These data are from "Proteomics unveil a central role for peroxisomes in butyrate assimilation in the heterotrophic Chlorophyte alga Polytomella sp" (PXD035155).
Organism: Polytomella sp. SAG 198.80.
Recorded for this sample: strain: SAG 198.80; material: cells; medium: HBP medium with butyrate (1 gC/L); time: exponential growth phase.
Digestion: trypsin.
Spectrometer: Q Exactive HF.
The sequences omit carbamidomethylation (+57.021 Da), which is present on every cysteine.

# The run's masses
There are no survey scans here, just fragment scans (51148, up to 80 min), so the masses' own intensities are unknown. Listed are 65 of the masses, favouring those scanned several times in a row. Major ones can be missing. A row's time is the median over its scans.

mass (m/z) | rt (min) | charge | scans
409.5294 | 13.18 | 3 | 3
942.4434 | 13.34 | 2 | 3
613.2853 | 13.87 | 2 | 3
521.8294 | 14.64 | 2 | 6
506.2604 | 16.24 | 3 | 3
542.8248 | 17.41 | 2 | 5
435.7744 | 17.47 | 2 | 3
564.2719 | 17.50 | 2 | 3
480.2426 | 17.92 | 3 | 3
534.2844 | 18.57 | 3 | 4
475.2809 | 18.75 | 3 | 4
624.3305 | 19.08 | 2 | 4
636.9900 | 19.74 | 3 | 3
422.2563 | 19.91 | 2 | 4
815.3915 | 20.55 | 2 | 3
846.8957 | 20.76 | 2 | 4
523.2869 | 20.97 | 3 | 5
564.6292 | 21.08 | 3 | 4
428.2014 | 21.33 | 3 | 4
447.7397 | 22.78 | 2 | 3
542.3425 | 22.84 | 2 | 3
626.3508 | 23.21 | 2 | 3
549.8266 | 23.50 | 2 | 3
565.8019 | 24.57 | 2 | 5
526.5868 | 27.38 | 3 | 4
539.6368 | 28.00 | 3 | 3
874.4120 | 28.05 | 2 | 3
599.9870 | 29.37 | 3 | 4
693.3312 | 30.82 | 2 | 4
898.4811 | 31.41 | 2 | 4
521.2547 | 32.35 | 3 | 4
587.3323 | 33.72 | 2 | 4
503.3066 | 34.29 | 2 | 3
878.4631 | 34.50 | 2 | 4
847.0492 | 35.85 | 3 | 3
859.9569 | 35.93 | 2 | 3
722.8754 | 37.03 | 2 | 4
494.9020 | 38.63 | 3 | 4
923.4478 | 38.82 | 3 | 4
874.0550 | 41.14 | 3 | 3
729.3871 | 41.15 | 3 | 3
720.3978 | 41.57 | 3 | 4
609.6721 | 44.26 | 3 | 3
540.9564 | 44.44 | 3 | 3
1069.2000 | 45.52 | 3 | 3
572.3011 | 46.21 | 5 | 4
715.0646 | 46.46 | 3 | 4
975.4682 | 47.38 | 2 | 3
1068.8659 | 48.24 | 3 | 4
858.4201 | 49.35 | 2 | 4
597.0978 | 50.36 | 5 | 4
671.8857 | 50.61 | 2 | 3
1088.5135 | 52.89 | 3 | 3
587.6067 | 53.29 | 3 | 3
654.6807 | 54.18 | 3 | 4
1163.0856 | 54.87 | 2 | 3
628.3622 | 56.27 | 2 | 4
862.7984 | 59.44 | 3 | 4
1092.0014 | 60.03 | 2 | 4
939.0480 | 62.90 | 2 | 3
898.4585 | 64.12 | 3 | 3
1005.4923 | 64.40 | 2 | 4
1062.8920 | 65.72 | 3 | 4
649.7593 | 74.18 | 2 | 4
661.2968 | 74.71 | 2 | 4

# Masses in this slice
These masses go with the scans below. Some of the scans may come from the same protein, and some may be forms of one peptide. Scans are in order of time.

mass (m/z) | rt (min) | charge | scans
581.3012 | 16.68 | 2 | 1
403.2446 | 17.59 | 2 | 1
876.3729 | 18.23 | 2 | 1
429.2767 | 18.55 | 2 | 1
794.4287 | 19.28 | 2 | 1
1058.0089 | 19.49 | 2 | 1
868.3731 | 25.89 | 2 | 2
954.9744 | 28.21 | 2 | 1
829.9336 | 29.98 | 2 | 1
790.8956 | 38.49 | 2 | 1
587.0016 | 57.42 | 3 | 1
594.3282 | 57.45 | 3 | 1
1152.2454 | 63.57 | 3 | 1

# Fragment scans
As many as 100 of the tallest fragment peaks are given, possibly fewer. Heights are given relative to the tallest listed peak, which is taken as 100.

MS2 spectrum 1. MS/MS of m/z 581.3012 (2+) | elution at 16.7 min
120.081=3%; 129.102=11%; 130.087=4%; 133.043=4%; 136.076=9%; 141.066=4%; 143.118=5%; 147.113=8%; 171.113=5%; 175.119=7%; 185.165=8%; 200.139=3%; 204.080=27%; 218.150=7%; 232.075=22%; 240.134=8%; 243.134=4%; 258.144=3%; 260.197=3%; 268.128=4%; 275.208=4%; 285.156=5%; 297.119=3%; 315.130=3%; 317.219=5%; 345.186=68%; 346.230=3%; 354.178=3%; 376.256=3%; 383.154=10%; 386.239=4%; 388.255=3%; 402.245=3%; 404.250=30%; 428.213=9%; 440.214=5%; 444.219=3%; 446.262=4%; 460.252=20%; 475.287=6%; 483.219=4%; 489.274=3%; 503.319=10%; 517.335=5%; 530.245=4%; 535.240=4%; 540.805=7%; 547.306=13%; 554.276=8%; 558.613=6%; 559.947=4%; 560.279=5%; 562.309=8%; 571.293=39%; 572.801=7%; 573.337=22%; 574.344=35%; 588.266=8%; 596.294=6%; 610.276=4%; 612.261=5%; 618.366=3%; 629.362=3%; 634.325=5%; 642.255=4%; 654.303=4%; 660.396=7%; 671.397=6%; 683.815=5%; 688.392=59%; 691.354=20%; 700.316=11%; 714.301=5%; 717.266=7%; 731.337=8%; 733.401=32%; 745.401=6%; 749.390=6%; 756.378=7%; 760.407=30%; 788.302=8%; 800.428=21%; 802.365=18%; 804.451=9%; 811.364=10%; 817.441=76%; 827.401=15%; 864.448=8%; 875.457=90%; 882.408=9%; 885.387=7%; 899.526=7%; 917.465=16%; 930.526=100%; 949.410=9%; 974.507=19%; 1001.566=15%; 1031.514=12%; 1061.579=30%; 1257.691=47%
Candidate: CALENAVSVAK
Conf.: 0.99
Could also be: none in contention
From: Uncharacterized protein (PPAR00522_LOCUS17685, A0A7S0VJG3, Polytomella parva)
Peak labels: {"y9": 930.526, "y8": 817.441, "y4": 404.250, "a2": 204.080, "b2": 232.075, "y10": 1001.566, "y1-H2O": 129.102, "y5": 503.319, "internal ALEN": 428.213, "y1": 147.113, "internal AVS-H2O": 240.134, "y2": 218.150, "y3": 317.219, "internal NAV": 285.156, "y4-H2O": 386.239, "b6-NH3": 642.255, "a1": 133.043, "y1-NH3": 130.087, "internal ENA": 315.130, "internal AVS": 258.144, "y2-H2O": 200.139, "internal ENA-H2O": 297.119}

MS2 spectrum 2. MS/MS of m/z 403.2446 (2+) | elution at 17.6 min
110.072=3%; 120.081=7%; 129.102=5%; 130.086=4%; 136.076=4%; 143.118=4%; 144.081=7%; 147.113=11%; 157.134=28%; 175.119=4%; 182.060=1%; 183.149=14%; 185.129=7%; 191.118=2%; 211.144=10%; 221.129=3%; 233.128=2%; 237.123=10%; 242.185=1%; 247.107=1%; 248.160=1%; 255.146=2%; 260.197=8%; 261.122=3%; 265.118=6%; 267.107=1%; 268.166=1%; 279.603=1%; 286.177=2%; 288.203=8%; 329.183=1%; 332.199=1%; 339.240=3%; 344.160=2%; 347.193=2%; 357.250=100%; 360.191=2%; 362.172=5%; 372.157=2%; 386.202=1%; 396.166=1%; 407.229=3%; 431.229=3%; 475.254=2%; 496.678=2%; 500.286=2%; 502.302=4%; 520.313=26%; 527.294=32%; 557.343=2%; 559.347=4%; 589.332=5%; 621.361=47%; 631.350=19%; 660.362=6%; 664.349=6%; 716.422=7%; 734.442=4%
Candidate: ALTYPIK
Conf.: 0.99
Could also be: none in contention
From: Uncharacterized protein (PPAR00522_LOCUS17685, A0A7S0VJG3, Polytomella parva)
Peak labels: {"y3": 357.250, "y5": 621.361, "a2": 157.134, "y4": 520.313, "internal PI-CO": 183.149, "y1": 147.113, "internal PI": 211.144, "internal TY-CO": 237.123, "y2": 260.197, "b2": 185.129, "internal TY": 265.118, "y1-H2O": 129.102, "internal TYP": 362.172, "y6": 734.442, "y4-H2O": 502.302, "Imm-Y": 136.076, "y1-NH3": 130.086, "b4-H2O": 431.229, "internal YP": 261.122, "y3-H2O": 339.240, "internal YP-CO": 233.128, "internal TYP-H2O": 344.160, "b3": 286.177, "internal LTYP": 475.254, "b3-H2O": 268.166, "y2-H2O": 242.185, "internal TY-H2O": 247.107}

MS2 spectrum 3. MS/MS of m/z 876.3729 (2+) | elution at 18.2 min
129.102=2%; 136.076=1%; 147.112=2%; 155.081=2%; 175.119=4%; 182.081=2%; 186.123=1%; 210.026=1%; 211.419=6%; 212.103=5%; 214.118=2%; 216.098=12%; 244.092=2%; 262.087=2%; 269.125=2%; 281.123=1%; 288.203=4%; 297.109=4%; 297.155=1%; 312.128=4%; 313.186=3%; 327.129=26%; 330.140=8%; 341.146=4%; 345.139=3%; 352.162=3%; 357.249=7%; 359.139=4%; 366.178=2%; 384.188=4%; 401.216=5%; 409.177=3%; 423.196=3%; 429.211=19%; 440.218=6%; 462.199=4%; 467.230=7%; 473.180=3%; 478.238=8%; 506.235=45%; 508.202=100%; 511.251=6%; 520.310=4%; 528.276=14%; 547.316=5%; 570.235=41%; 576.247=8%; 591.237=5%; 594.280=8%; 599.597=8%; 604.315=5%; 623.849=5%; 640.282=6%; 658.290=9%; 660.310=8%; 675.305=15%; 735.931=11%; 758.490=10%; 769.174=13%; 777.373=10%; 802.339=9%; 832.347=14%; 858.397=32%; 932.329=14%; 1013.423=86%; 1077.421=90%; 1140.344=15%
Candidate: NTNVVM(ox)PGGPGGM(ox)PGGDY
Conf.: 0.90
Could also be: none in contention
From: Uncharacterized protein (PPAR00522_LOCUS17685, A0A7S0VJG3, Polytomella parva)
Peak labels: {"y5": 508.202, "y12": 1077.421, "y12-CH4SO": 1013.423, "internal PGGD": 327.129, "b4": 429.211, "b6": 675.305, "b5": 528.276, "b2": 216.098, "b6-NH3": 658.290, "y9-CH4SO": 802.339, "b3": 330.140, "b5-NH3": 511.251, "y6-CH4SO": 591.237, "a4": 401.216, "internal PGG": 212.103, "internal M(ox)PGG": 359.139, "y2": 297.109, "b3-H2O": 312.128, "internal PGGPGG": 423.196, "internal NVV": 313.186, "internal GGM(ox)": 262.087, "internal PGGPG": 366.178, "internal GGPG": 269.125, "y1": 182.081, "Imm-Y": 136.076}

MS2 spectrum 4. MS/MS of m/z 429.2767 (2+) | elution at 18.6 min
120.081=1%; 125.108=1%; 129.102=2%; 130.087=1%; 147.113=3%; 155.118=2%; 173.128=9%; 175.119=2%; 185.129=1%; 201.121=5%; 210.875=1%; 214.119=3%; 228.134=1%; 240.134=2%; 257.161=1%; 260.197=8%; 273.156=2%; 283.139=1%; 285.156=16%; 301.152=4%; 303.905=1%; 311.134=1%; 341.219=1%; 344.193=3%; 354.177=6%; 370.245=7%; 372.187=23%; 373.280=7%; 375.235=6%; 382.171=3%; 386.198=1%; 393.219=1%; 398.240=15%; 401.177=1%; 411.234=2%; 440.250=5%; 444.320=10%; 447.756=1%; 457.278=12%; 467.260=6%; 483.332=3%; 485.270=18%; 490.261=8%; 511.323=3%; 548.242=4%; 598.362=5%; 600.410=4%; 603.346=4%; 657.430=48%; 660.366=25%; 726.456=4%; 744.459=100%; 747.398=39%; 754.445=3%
Candidate: LSGGVAIIK
Conf.: 0.99
Could also be: none in contention
From: Uncharacterized protein (PPAR00522_LOCUS17685, A0A7S0VJG3, Polytomella parva)
Peak labels: {"y8": 744.459, "y7": 657.430, "b6": 485.270, "internal GGVA": 285.156, "a6": 457.278, "y4": 444.320, "a2": 173.128, "y2": 260.197, "y3": 373.280, "b6-H2O": 467.260, "b2": 201.121, "b7": 598.362, "y6": 600.410, "internal SGGV": 301.152, "y8-H2O": 726.456, "y1": 147.113, "internal GGV": 214.119, "y1-H2O": 129.102, "b3-H2O": 240.134, "internal GVAI": 341.219, "internal AI": 185.129, "internal GVA": 228.134, "y1-NH3": 130.087}

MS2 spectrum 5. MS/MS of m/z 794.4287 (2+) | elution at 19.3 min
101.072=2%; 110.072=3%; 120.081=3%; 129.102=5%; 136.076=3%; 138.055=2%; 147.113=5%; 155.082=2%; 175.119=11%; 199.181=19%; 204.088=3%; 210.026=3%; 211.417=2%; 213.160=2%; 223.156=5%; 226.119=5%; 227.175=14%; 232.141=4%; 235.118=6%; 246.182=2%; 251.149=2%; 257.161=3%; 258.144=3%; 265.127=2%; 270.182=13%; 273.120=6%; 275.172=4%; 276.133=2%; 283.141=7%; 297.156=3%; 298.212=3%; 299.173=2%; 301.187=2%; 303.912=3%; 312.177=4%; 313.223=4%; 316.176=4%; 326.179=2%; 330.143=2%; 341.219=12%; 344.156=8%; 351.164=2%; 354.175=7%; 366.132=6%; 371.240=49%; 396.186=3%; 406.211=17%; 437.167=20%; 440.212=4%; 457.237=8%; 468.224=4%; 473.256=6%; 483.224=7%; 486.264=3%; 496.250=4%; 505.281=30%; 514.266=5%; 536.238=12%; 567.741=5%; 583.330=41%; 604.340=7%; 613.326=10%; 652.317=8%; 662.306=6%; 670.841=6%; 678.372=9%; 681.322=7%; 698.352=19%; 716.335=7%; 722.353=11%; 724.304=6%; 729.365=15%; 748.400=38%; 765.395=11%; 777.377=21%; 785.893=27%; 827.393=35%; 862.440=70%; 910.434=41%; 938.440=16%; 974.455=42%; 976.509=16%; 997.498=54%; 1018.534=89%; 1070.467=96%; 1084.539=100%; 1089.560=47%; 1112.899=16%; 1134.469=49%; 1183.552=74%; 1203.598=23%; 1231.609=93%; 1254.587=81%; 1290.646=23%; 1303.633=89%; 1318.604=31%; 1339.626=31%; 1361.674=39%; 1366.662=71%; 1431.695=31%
Candidate: LIASNAGVNGSVVMQK
Conf.: 0.99
Could also be: none in contention
From: Uncharacterized protein (PPAR00522_LOCUS17685, A0A7S0VJG3, Polytomella parva)
Peak labels: {"y10": 1018.534, "y8": 862.440, "y11": 1089.560, "y14": 1361.674, "y7": 748.400, "y4": 505.281, "y12": 1203.598, "y13": 1290.646, "a2": 199.181, "y3": 406.211, "y15-NH3(2+)": 729.365, "b2": 227.175, "internal ASNA": 344.156, "y5": 604.340, "internal ASN": 273.120, "y1-H2O": 129.102, "y1": 147.113, "y2": 275.172, "b3": 298.212, "y2-NH3": 258.144, "y2-H2O": 257.161, "Imm-Q": 101.072}
Likely interfering peptide: GVIALCM(ox)EDGTLHR [z=2] - y1 175.119, b3 270.182, y2 312.177, b4 341.219, y5 583.330, y6 698.352, y7 827.393, y9 1134.469

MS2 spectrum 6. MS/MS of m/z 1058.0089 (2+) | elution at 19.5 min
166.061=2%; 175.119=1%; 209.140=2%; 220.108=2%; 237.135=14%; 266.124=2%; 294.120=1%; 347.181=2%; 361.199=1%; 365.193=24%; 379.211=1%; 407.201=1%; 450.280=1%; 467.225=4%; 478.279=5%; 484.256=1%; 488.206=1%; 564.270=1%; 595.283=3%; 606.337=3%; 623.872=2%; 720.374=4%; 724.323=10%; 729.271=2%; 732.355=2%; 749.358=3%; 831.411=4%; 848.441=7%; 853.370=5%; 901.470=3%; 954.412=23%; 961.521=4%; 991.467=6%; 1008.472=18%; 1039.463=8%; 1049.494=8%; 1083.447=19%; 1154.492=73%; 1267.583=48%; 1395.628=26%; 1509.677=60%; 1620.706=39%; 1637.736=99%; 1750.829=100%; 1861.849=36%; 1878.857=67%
Candidate: VHQIQNQLAETEQEYER
Conf.: 0.99
Could also be: none in contention
From: Uncharacterized protein (PPAR00522_LOCUS17685, A0A7S0VJG3, Polytomella parva)
Peak labels: {"y14": 1750.829, "y13": 1637.736, "y9": 1154.492, "y15": 1878.857, "y12": 1509.677, "y10": 1267.583, "y13-NH3": 1620.706, "y15-NH3": 1861.849, "y11": 1395.628, "b3": 365.193, "y7": 954.412, "y8": 1083.447, "y16(2+)": 1008.472, "b2": 237.135, "y5": 724.323, "precursor-NH3(2+)": 1049.494, "b7": 848.441, "b4": 478.279, "y6": 853.370, "b6": 720.374, "b8": 961.521, "y3": 467.225, "b7-NH3": 831.411, "b5": 606.337, "internal HQ": 266.124, "b3-H2O": 347.181, "a2": 209.140, "internal HQI": 379.211, "y1": 175.119, "a4": 450.280}

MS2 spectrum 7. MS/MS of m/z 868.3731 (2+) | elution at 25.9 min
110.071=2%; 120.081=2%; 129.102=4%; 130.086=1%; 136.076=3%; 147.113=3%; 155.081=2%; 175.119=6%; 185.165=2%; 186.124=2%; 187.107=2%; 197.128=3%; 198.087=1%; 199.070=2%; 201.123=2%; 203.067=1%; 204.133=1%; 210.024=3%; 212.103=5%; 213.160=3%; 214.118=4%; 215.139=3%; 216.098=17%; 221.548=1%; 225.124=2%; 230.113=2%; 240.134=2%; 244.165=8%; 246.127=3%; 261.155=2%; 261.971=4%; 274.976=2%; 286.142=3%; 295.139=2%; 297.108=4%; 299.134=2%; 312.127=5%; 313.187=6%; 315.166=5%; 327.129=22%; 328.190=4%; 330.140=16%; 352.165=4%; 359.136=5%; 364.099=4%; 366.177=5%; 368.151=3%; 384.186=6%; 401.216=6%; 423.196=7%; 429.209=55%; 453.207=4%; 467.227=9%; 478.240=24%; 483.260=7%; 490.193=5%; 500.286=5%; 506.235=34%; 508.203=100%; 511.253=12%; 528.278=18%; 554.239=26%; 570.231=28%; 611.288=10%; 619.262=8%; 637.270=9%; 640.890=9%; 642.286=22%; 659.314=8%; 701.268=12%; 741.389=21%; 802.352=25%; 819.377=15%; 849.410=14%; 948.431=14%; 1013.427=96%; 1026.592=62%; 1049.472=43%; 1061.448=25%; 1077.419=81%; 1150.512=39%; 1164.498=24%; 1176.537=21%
Against scan 3, this peptide measures about 16.00 Da lighter. Shared peaks include scan 3's b2, b3, b4, b5, y2, y5 and y12. Shifted by that mass: scan 3's b6 to 659.314.
Candidate: NTNVVMPGGPGGM(ox)PGGDY
Conf.: 0.90
Could also be: none in contention
From: Uncharacterized protein (PPAR00522_LOCUS17685, A0A7S0VJG3, Polytomella parva)
Peak labels: {"y5": 508.203, "y12-CH4SO": 1013.427, "y12": 1077.419, "b4": 429.209, "b6-NH3": 642.286, "internal PGGD": 327.129, "b5": 528.278, "b2": 216.098, "b3": 330.140, "b5-NH3": 511.253, "b6": 659.314, "internal PGGPGG": 423.196, "a4": 401.216, "internal NVV": 313.187, "internal TNV": 315.166, "internal PGGM(ox)": 359.136, "b3-H2O": 312.127, "internal PGG": 212.103, "y5-H2O": 490.193, "internal PGGPG": 366.177, "y2": 297.108, "Imm-Y": 136.076, "b2-NH3": 199.070, "b2-H2O": 198.087}

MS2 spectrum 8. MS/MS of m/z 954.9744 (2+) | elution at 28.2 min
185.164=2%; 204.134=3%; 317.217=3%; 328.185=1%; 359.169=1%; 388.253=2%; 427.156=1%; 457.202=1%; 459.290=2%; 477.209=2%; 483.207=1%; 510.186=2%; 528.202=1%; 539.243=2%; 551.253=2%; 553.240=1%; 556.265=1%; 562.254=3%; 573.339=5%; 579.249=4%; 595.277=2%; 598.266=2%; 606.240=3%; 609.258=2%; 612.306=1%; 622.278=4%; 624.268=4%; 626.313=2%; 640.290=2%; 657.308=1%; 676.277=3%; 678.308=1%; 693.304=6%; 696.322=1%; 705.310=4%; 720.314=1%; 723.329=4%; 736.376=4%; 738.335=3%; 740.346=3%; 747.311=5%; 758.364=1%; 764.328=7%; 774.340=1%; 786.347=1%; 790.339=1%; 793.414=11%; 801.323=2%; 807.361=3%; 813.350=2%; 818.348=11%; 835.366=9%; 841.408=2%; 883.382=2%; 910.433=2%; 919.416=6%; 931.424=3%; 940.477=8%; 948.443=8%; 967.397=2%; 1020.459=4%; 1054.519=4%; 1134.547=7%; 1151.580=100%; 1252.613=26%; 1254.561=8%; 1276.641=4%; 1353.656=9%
Candidate: VLDNNTTPNFGYNAAIGK
Conf.: 0.99
Could also be: none in contention
From: Uncharacterized protein (PPAR00522_LOCUS17685, A0A7S0VJG3, Polytomella parva)
Peak labels: {"y11": 1151.580, "y12": 1252.613, "y8": 793.414, "y13": 1353.656, "y9": 940.477, "y11-NH3": 1134.547, "y6": 573.339, "internal PNFGY": 579.249, "y10": 1054.519, "b7-H2O": 740.346, "y2": 204.134, "y3": 317.217, "y4": 388.253, "b6-NH3": 640.290, "y5": 459.290, "b5-NH3": 539.243, "a2": 185.164, "b6": 657.308, "b7": 758.364, "internal PNF": 359.169, "b5": 556.265, "b3": 328.185, "internal LDNN": 457.202}

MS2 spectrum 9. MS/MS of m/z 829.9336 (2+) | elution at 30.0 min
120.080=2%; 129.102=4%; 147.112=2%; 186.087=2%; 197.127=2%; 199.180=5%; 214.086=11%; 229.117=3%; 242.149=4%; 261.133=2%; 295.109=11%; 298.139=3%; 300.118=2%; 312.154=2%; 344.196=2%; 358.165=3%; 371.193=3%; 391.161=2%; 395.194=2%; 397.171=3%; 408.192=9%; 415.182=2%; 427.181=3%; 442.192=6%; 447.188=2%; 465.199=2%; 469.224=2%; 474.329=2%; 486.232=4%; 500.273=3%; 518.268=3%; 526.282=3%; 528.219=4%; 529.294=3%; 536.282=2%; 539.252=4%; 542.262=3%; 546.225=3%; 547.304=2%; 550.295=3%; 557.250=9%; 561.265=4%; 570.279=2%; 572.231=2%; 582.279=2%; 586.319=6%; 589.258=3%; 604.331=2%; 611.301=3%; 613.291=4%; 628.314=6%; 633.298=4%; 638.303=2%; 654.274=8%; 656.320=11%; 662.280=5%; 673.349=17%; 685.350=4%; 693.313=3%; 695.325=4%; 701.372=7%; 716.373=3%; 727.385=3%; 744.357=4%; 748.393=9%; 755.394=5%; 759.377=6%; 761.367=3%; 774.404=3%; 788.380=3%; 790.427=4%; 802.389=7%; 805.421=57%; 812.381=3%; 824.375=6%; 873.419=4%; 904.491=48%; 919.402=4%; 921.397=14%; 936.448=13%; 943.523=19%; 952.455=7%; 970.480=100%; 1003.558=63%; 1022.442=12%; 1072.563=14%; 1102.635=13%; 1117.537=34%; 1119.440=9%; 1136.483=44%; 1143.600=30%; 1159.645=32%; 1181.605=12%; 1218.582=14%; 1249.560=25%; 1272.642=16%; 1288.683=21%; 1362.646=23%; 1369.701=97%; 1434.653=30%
Candidate: AAVEEGVVVGGGCTLLK
Conf.: 0.90
Could also be: none in contention
From: Uncharacterized protein (PPAR00522_LOCUS17685, A0A7S0VJG3, Polytomella parva)
Peak labels: {"y10": 1003.558, "y8": 805.421, "y9": 904.491, "y12": 1159.645, "y13": 1288.683, "y11": 1102.635, "b7": 656.320, "b6": 557.250, "y7": 748.393, "b8": 755.394, "y1-H2O": 129.102, "b3": 242.149, "b6-H2O": 539.252, "b4": 371.193, "b7-H2O": 638.303, "internal VEEG": 415.182, "y4": 474.329, "y1": 147.112}
Likely interfering peptide: IIDTTFPAESGPDGLK [z=2] - y5 529.294, y6 586.319, y7 673.349, y8 802.389, y10 970.480

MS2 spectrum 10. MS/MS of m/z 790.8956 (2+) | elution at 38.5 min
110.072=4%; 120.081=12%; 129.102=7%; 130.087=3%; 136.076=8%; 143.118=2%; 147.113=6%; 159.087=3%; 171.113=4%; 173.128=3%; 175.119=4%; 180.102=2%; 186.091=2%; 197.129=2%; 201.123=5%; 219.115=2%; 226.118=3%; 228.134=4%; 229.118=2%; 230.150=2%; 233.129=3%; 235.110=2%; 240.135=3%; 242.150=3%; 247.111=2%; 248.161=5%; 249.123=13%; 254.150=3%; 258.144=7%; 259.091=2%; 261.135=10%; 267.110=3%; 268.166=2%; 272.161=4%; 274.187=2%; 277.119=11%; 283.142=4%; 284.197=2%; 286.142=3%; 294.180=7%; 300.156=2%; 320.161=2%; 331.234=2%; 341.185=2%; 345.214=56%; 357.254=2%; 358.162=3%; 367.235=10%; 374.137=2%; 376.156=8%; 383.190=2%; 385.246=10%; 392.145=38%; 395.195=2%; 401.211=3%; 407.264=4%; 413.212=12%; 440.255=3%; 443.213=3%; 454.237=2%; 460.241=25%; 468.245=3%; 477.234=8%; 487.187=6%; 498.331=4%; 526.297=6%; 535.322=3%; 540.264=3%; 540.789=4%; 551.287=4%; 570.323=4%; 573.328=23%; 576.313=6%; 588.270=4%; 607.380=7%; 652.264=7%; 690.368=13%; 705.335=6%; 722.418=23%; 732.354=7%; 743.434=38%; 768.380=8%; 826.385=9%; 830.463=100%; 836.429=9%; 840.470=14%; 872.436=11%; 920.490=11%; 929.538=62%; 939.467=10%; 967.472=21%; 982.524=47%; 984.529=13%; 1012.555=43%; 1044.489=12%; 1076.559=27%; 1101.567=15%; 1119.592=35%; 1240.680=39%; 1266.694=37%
Candidate: FEDLM(ox)VSGIIDPTK
Conf.: 0.99
Could also be: none in contention
From: Uncharacterized protein (PPAR00522_LOCUS17685, A0A7S0VJG3, Polytomella parva)
Peak labels: {"y8": 830.463, "y9": 929.538, "y3": 345.214, "y12-CH4SO": 1240.680, "b3": 392.145, "y7": 743.434, "y10": 1076.559, "y4": 460.241, "y5": 573.328, "a2": 249.123, "Imm-F": 120.081, "b2": 277.119, "internal DLM(ox)": 376.156, "internal SGI": 258.144, "y1-H2O": 129.102, "b5": 652.264, "y1": 147.113, "internal DL-CO": 201.123, "y2": 248.161, "b5-CH4SO": 588.270, "internal GI": 171.113, "y4-NH3": 443.213, "internal EDL": 358.162, "y1-NH3": 130.087, "internal SGI-H2O": 240.135, "internal GI-CO": 143.118, "internal M(ox)V-CO": 219.115, "internal M(ox)V": 247.111, "y2-H2O": 230.150, "b3-H2O": 374.137, "internal GII": 284.197, "internal DL": 229.118}

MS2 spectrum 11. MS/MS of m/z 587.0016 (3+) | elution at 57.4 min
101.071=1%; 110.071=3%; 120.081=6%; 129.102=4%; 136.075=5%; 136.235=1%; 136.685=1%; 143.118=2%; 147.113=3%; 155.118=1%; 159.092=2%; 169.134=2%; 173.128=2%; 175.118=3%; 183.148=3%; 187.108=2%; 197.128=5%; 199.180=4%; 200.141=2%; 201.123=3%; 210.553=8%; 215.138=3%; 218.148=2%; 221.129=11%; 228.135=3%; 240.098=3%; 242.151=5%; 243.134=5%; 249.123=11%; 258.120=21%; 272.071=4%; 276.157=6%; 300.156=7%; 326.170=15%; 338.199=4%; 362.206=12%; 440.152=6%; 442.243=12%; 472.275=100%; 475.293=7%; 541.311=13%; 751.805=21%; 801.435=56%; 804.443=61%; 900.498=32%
Candidate: TFLLADVVVTDIPVEK
Conf.: 0.99
Could also be: none in contention
From: Uncharacterized protein (PPAR00522_LOCUS17685, A0A7S0VJG3, Polytomella parva)
Peak labels: {"y4": 472.275, "y7": 801.435, "y8": 900.498, "internal DIP": 326.170, "y10-NH3(2+)": 541.311, "y8-NH3(2+)": 442.243, "b3": 362.206, "a2": 221.129, "b2": 249.123, "b4": 475.293, "internal LAD": 300.156, "y2": 276.157, "Imm-F": 120.081, "internal PV": 197.128, "y1-H2O": 129.102, "y1": 147.113, "internal VT": 201.123, "internal VT-CO": 173.128, "internal PV-CO": 169.134}

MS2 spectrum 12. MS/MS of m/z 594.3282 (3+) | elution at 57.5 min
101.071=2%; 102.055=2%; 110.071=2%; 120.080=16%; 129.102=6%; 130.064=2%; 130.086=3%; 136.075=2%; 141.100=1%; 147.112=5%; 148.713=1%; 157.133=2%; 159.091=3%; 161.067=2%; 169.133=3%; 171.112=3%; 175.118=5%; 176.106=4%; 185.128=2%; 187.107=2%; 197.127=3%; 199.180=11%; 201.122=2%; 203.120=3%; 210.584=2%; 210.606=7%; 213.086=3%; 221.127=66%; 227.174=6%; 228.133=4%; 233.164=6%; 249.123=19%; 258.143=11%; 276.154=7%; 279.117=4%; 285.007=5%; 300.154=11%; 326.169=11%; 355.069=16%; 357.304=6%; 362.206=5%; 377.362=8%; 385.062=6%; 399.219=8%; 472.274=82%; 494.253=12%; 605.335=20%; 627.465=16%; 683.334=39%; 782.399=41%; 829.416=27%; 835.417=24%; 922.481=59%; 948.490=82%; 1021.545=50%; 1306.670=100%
Against scan 11, the neutral mass is about 21.98 Da heavier. The peaks in common include that scan's b2, b3, y1, y2 and y4.
Candidate: TFLLADVVVTDIPVEK + a sodium ion in place of a proton (+21.982 Da) (site open)
Conf.: 0.90
Could also be: none in contention
From: Uncharacterized protein (PPAR00522_LOCUS17685, A0A7S0VJG3, Polytomella parva)
Peak labels: {"y12": 1306.670, "y4": 472.274, "a2": 221.127, "b7": 782.399, "b6": 683.334, "b2": 249.123, "Imm-F": 120.080, "y2-H2O": 258.143, "internal DIP": 326.169, "internal LL-CO": 199.180, "y2": 276.154, "y1-H2O": 129.102, "internal LL": 227.174, "b3": 362.206, "y1": 147.112, "internal PV": 197.127, "y1-NH3": 130.086, "internal PV-CO": 169.133, "internal LA": 185.128, "internal LA-CO": 157.133, "internal VT": 201.122, "Imm-E": 102.055}

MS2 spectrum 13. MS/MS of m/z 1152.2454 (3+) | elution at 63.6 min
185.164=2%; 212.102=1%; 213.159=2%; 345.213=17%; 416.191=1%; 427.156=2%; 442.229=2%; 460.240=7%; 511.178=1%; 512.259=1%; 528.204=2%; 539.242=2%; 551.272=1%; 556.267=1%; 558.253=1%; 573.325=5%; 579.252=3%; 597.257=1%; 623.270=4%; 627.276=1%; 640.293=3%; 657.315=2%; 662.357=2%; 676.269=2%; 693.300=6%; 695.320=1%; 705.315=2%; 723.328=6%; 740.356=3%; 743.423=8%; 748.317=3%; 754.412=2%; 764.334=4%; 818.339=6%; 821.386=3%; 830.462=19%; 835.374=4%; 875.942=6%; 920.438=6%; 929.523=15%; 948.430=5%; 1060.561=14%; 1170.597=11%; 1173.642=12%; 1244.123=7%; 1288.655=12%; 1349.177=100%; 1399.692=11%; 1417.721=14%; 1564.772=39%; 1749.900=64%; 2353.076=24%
Against scan 8, this peptide measures about 1545.78 Da heavier. The peaks in common include that scan's b5 and b6. Moved by the same mass: scan 8's y2 to 1749.900 (y16 here).
Candidate: VLDNNTTPNFGYNAAIGKFEDLMVSGIIDPTK
Conf.: 0.99
Could also be: none in contention
From: Uncharacterized protein (PPAR00522_LOCUS17685, A0A7S0VJG3, Polytomella parva)
Peak labels: {"y25(2+)": 1349.177, "y16": 1749.900, "y14": 1564.772, "y8": 830.462, "y3": 345.213, "y9": 929.523, "y13": 1417.721, "y10": 1060.561, "y11": 1173.642, "y12": 1288.655, "y26(2+)": 1399.692, "y7": 743.423, "y4": 460.240, "internal PNFGYN": 693.300, "y5": 573.325, "b6-NH3": 640.293, "b7-H2O": 740.356, "internal PNFGY": 579.252, "b5-NH3": 539.242, "b6": 657.315, "b4": 442.229, "a2": 185.164, "b2": 213.159, "b5": 556.267, "internal PNFG": 416.191, "internal PN": 212.102}

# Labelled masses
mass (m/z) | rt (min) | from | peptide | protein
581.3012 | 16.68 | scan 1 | CALENAVSVAK | Uncharacterized protein (A0A7S0VJG3)
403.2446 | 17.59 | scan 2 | ALTYPIK | Uncharacterized protein (A0A7S0VJG3)
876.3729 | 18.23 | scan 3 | NTNVVM(ox)PGGPGGM(ox)PGGDY | Uncharacterized protein (A0A7S0VJG3)
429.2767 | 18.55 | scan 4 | LSGGVAIIK | Uncharacterized protein (A0A7S0VJG3)
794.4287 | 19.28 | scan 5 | LIASNAGVNGSVVMQK | Uncharacterized protein (A0A7S0VJG3)
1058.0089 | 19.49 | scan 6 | VHQIQNQLAETEQEYER | Uncharacterized protein (A0A7S0VJG3)
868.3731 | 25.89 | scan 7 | NTNVVMPGGPGGM(ox)PGGDY | Uncharacterized protein (A0A7S0VJG3)
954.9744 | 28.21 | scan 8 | VLDNNTTPNFGYNAAIGK | Uncharacterized protein (A0A7S0VJG3)
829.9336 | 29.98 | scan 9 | AAVEEGVVVGGGCTLLK | Uncharacterized protein (A0A7S0VJG3)
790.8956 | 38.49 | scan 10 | FEDLM(ox)VSGIIDPTK | Uncharacterized protein (A0A7S0VJG3)
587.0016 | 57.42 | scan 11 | TFLLADVVVTDIPVEK | Uncharacterized protein (A0A7S0VJG3)
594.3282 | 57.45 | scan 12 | TFLLADVVVTDIPVEK plus a sodium ion in place of a proton (+21.982 Da), site not determined | Uncharacterized protein (A0A7S0VJG3)
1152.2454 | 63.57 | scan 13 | VLDNNTTPNFGYNAAIGKFEDLMVSGIIDPTK | Uncharacterized protein (A0A7S0VJG3)

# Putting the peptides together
- Scans 1, 2, 3, 4, 5, 6, 7, 8, 9, 10, 11, 12 and 13: 11 peptides of Uncharacterized protein (PPAR00522_LOCUS17685, A0A7S0VJG3, Polytomella parva). These scans cover residues 381-397, 407-415, 440-456, 483-537 and 541-585 of its 585 residues.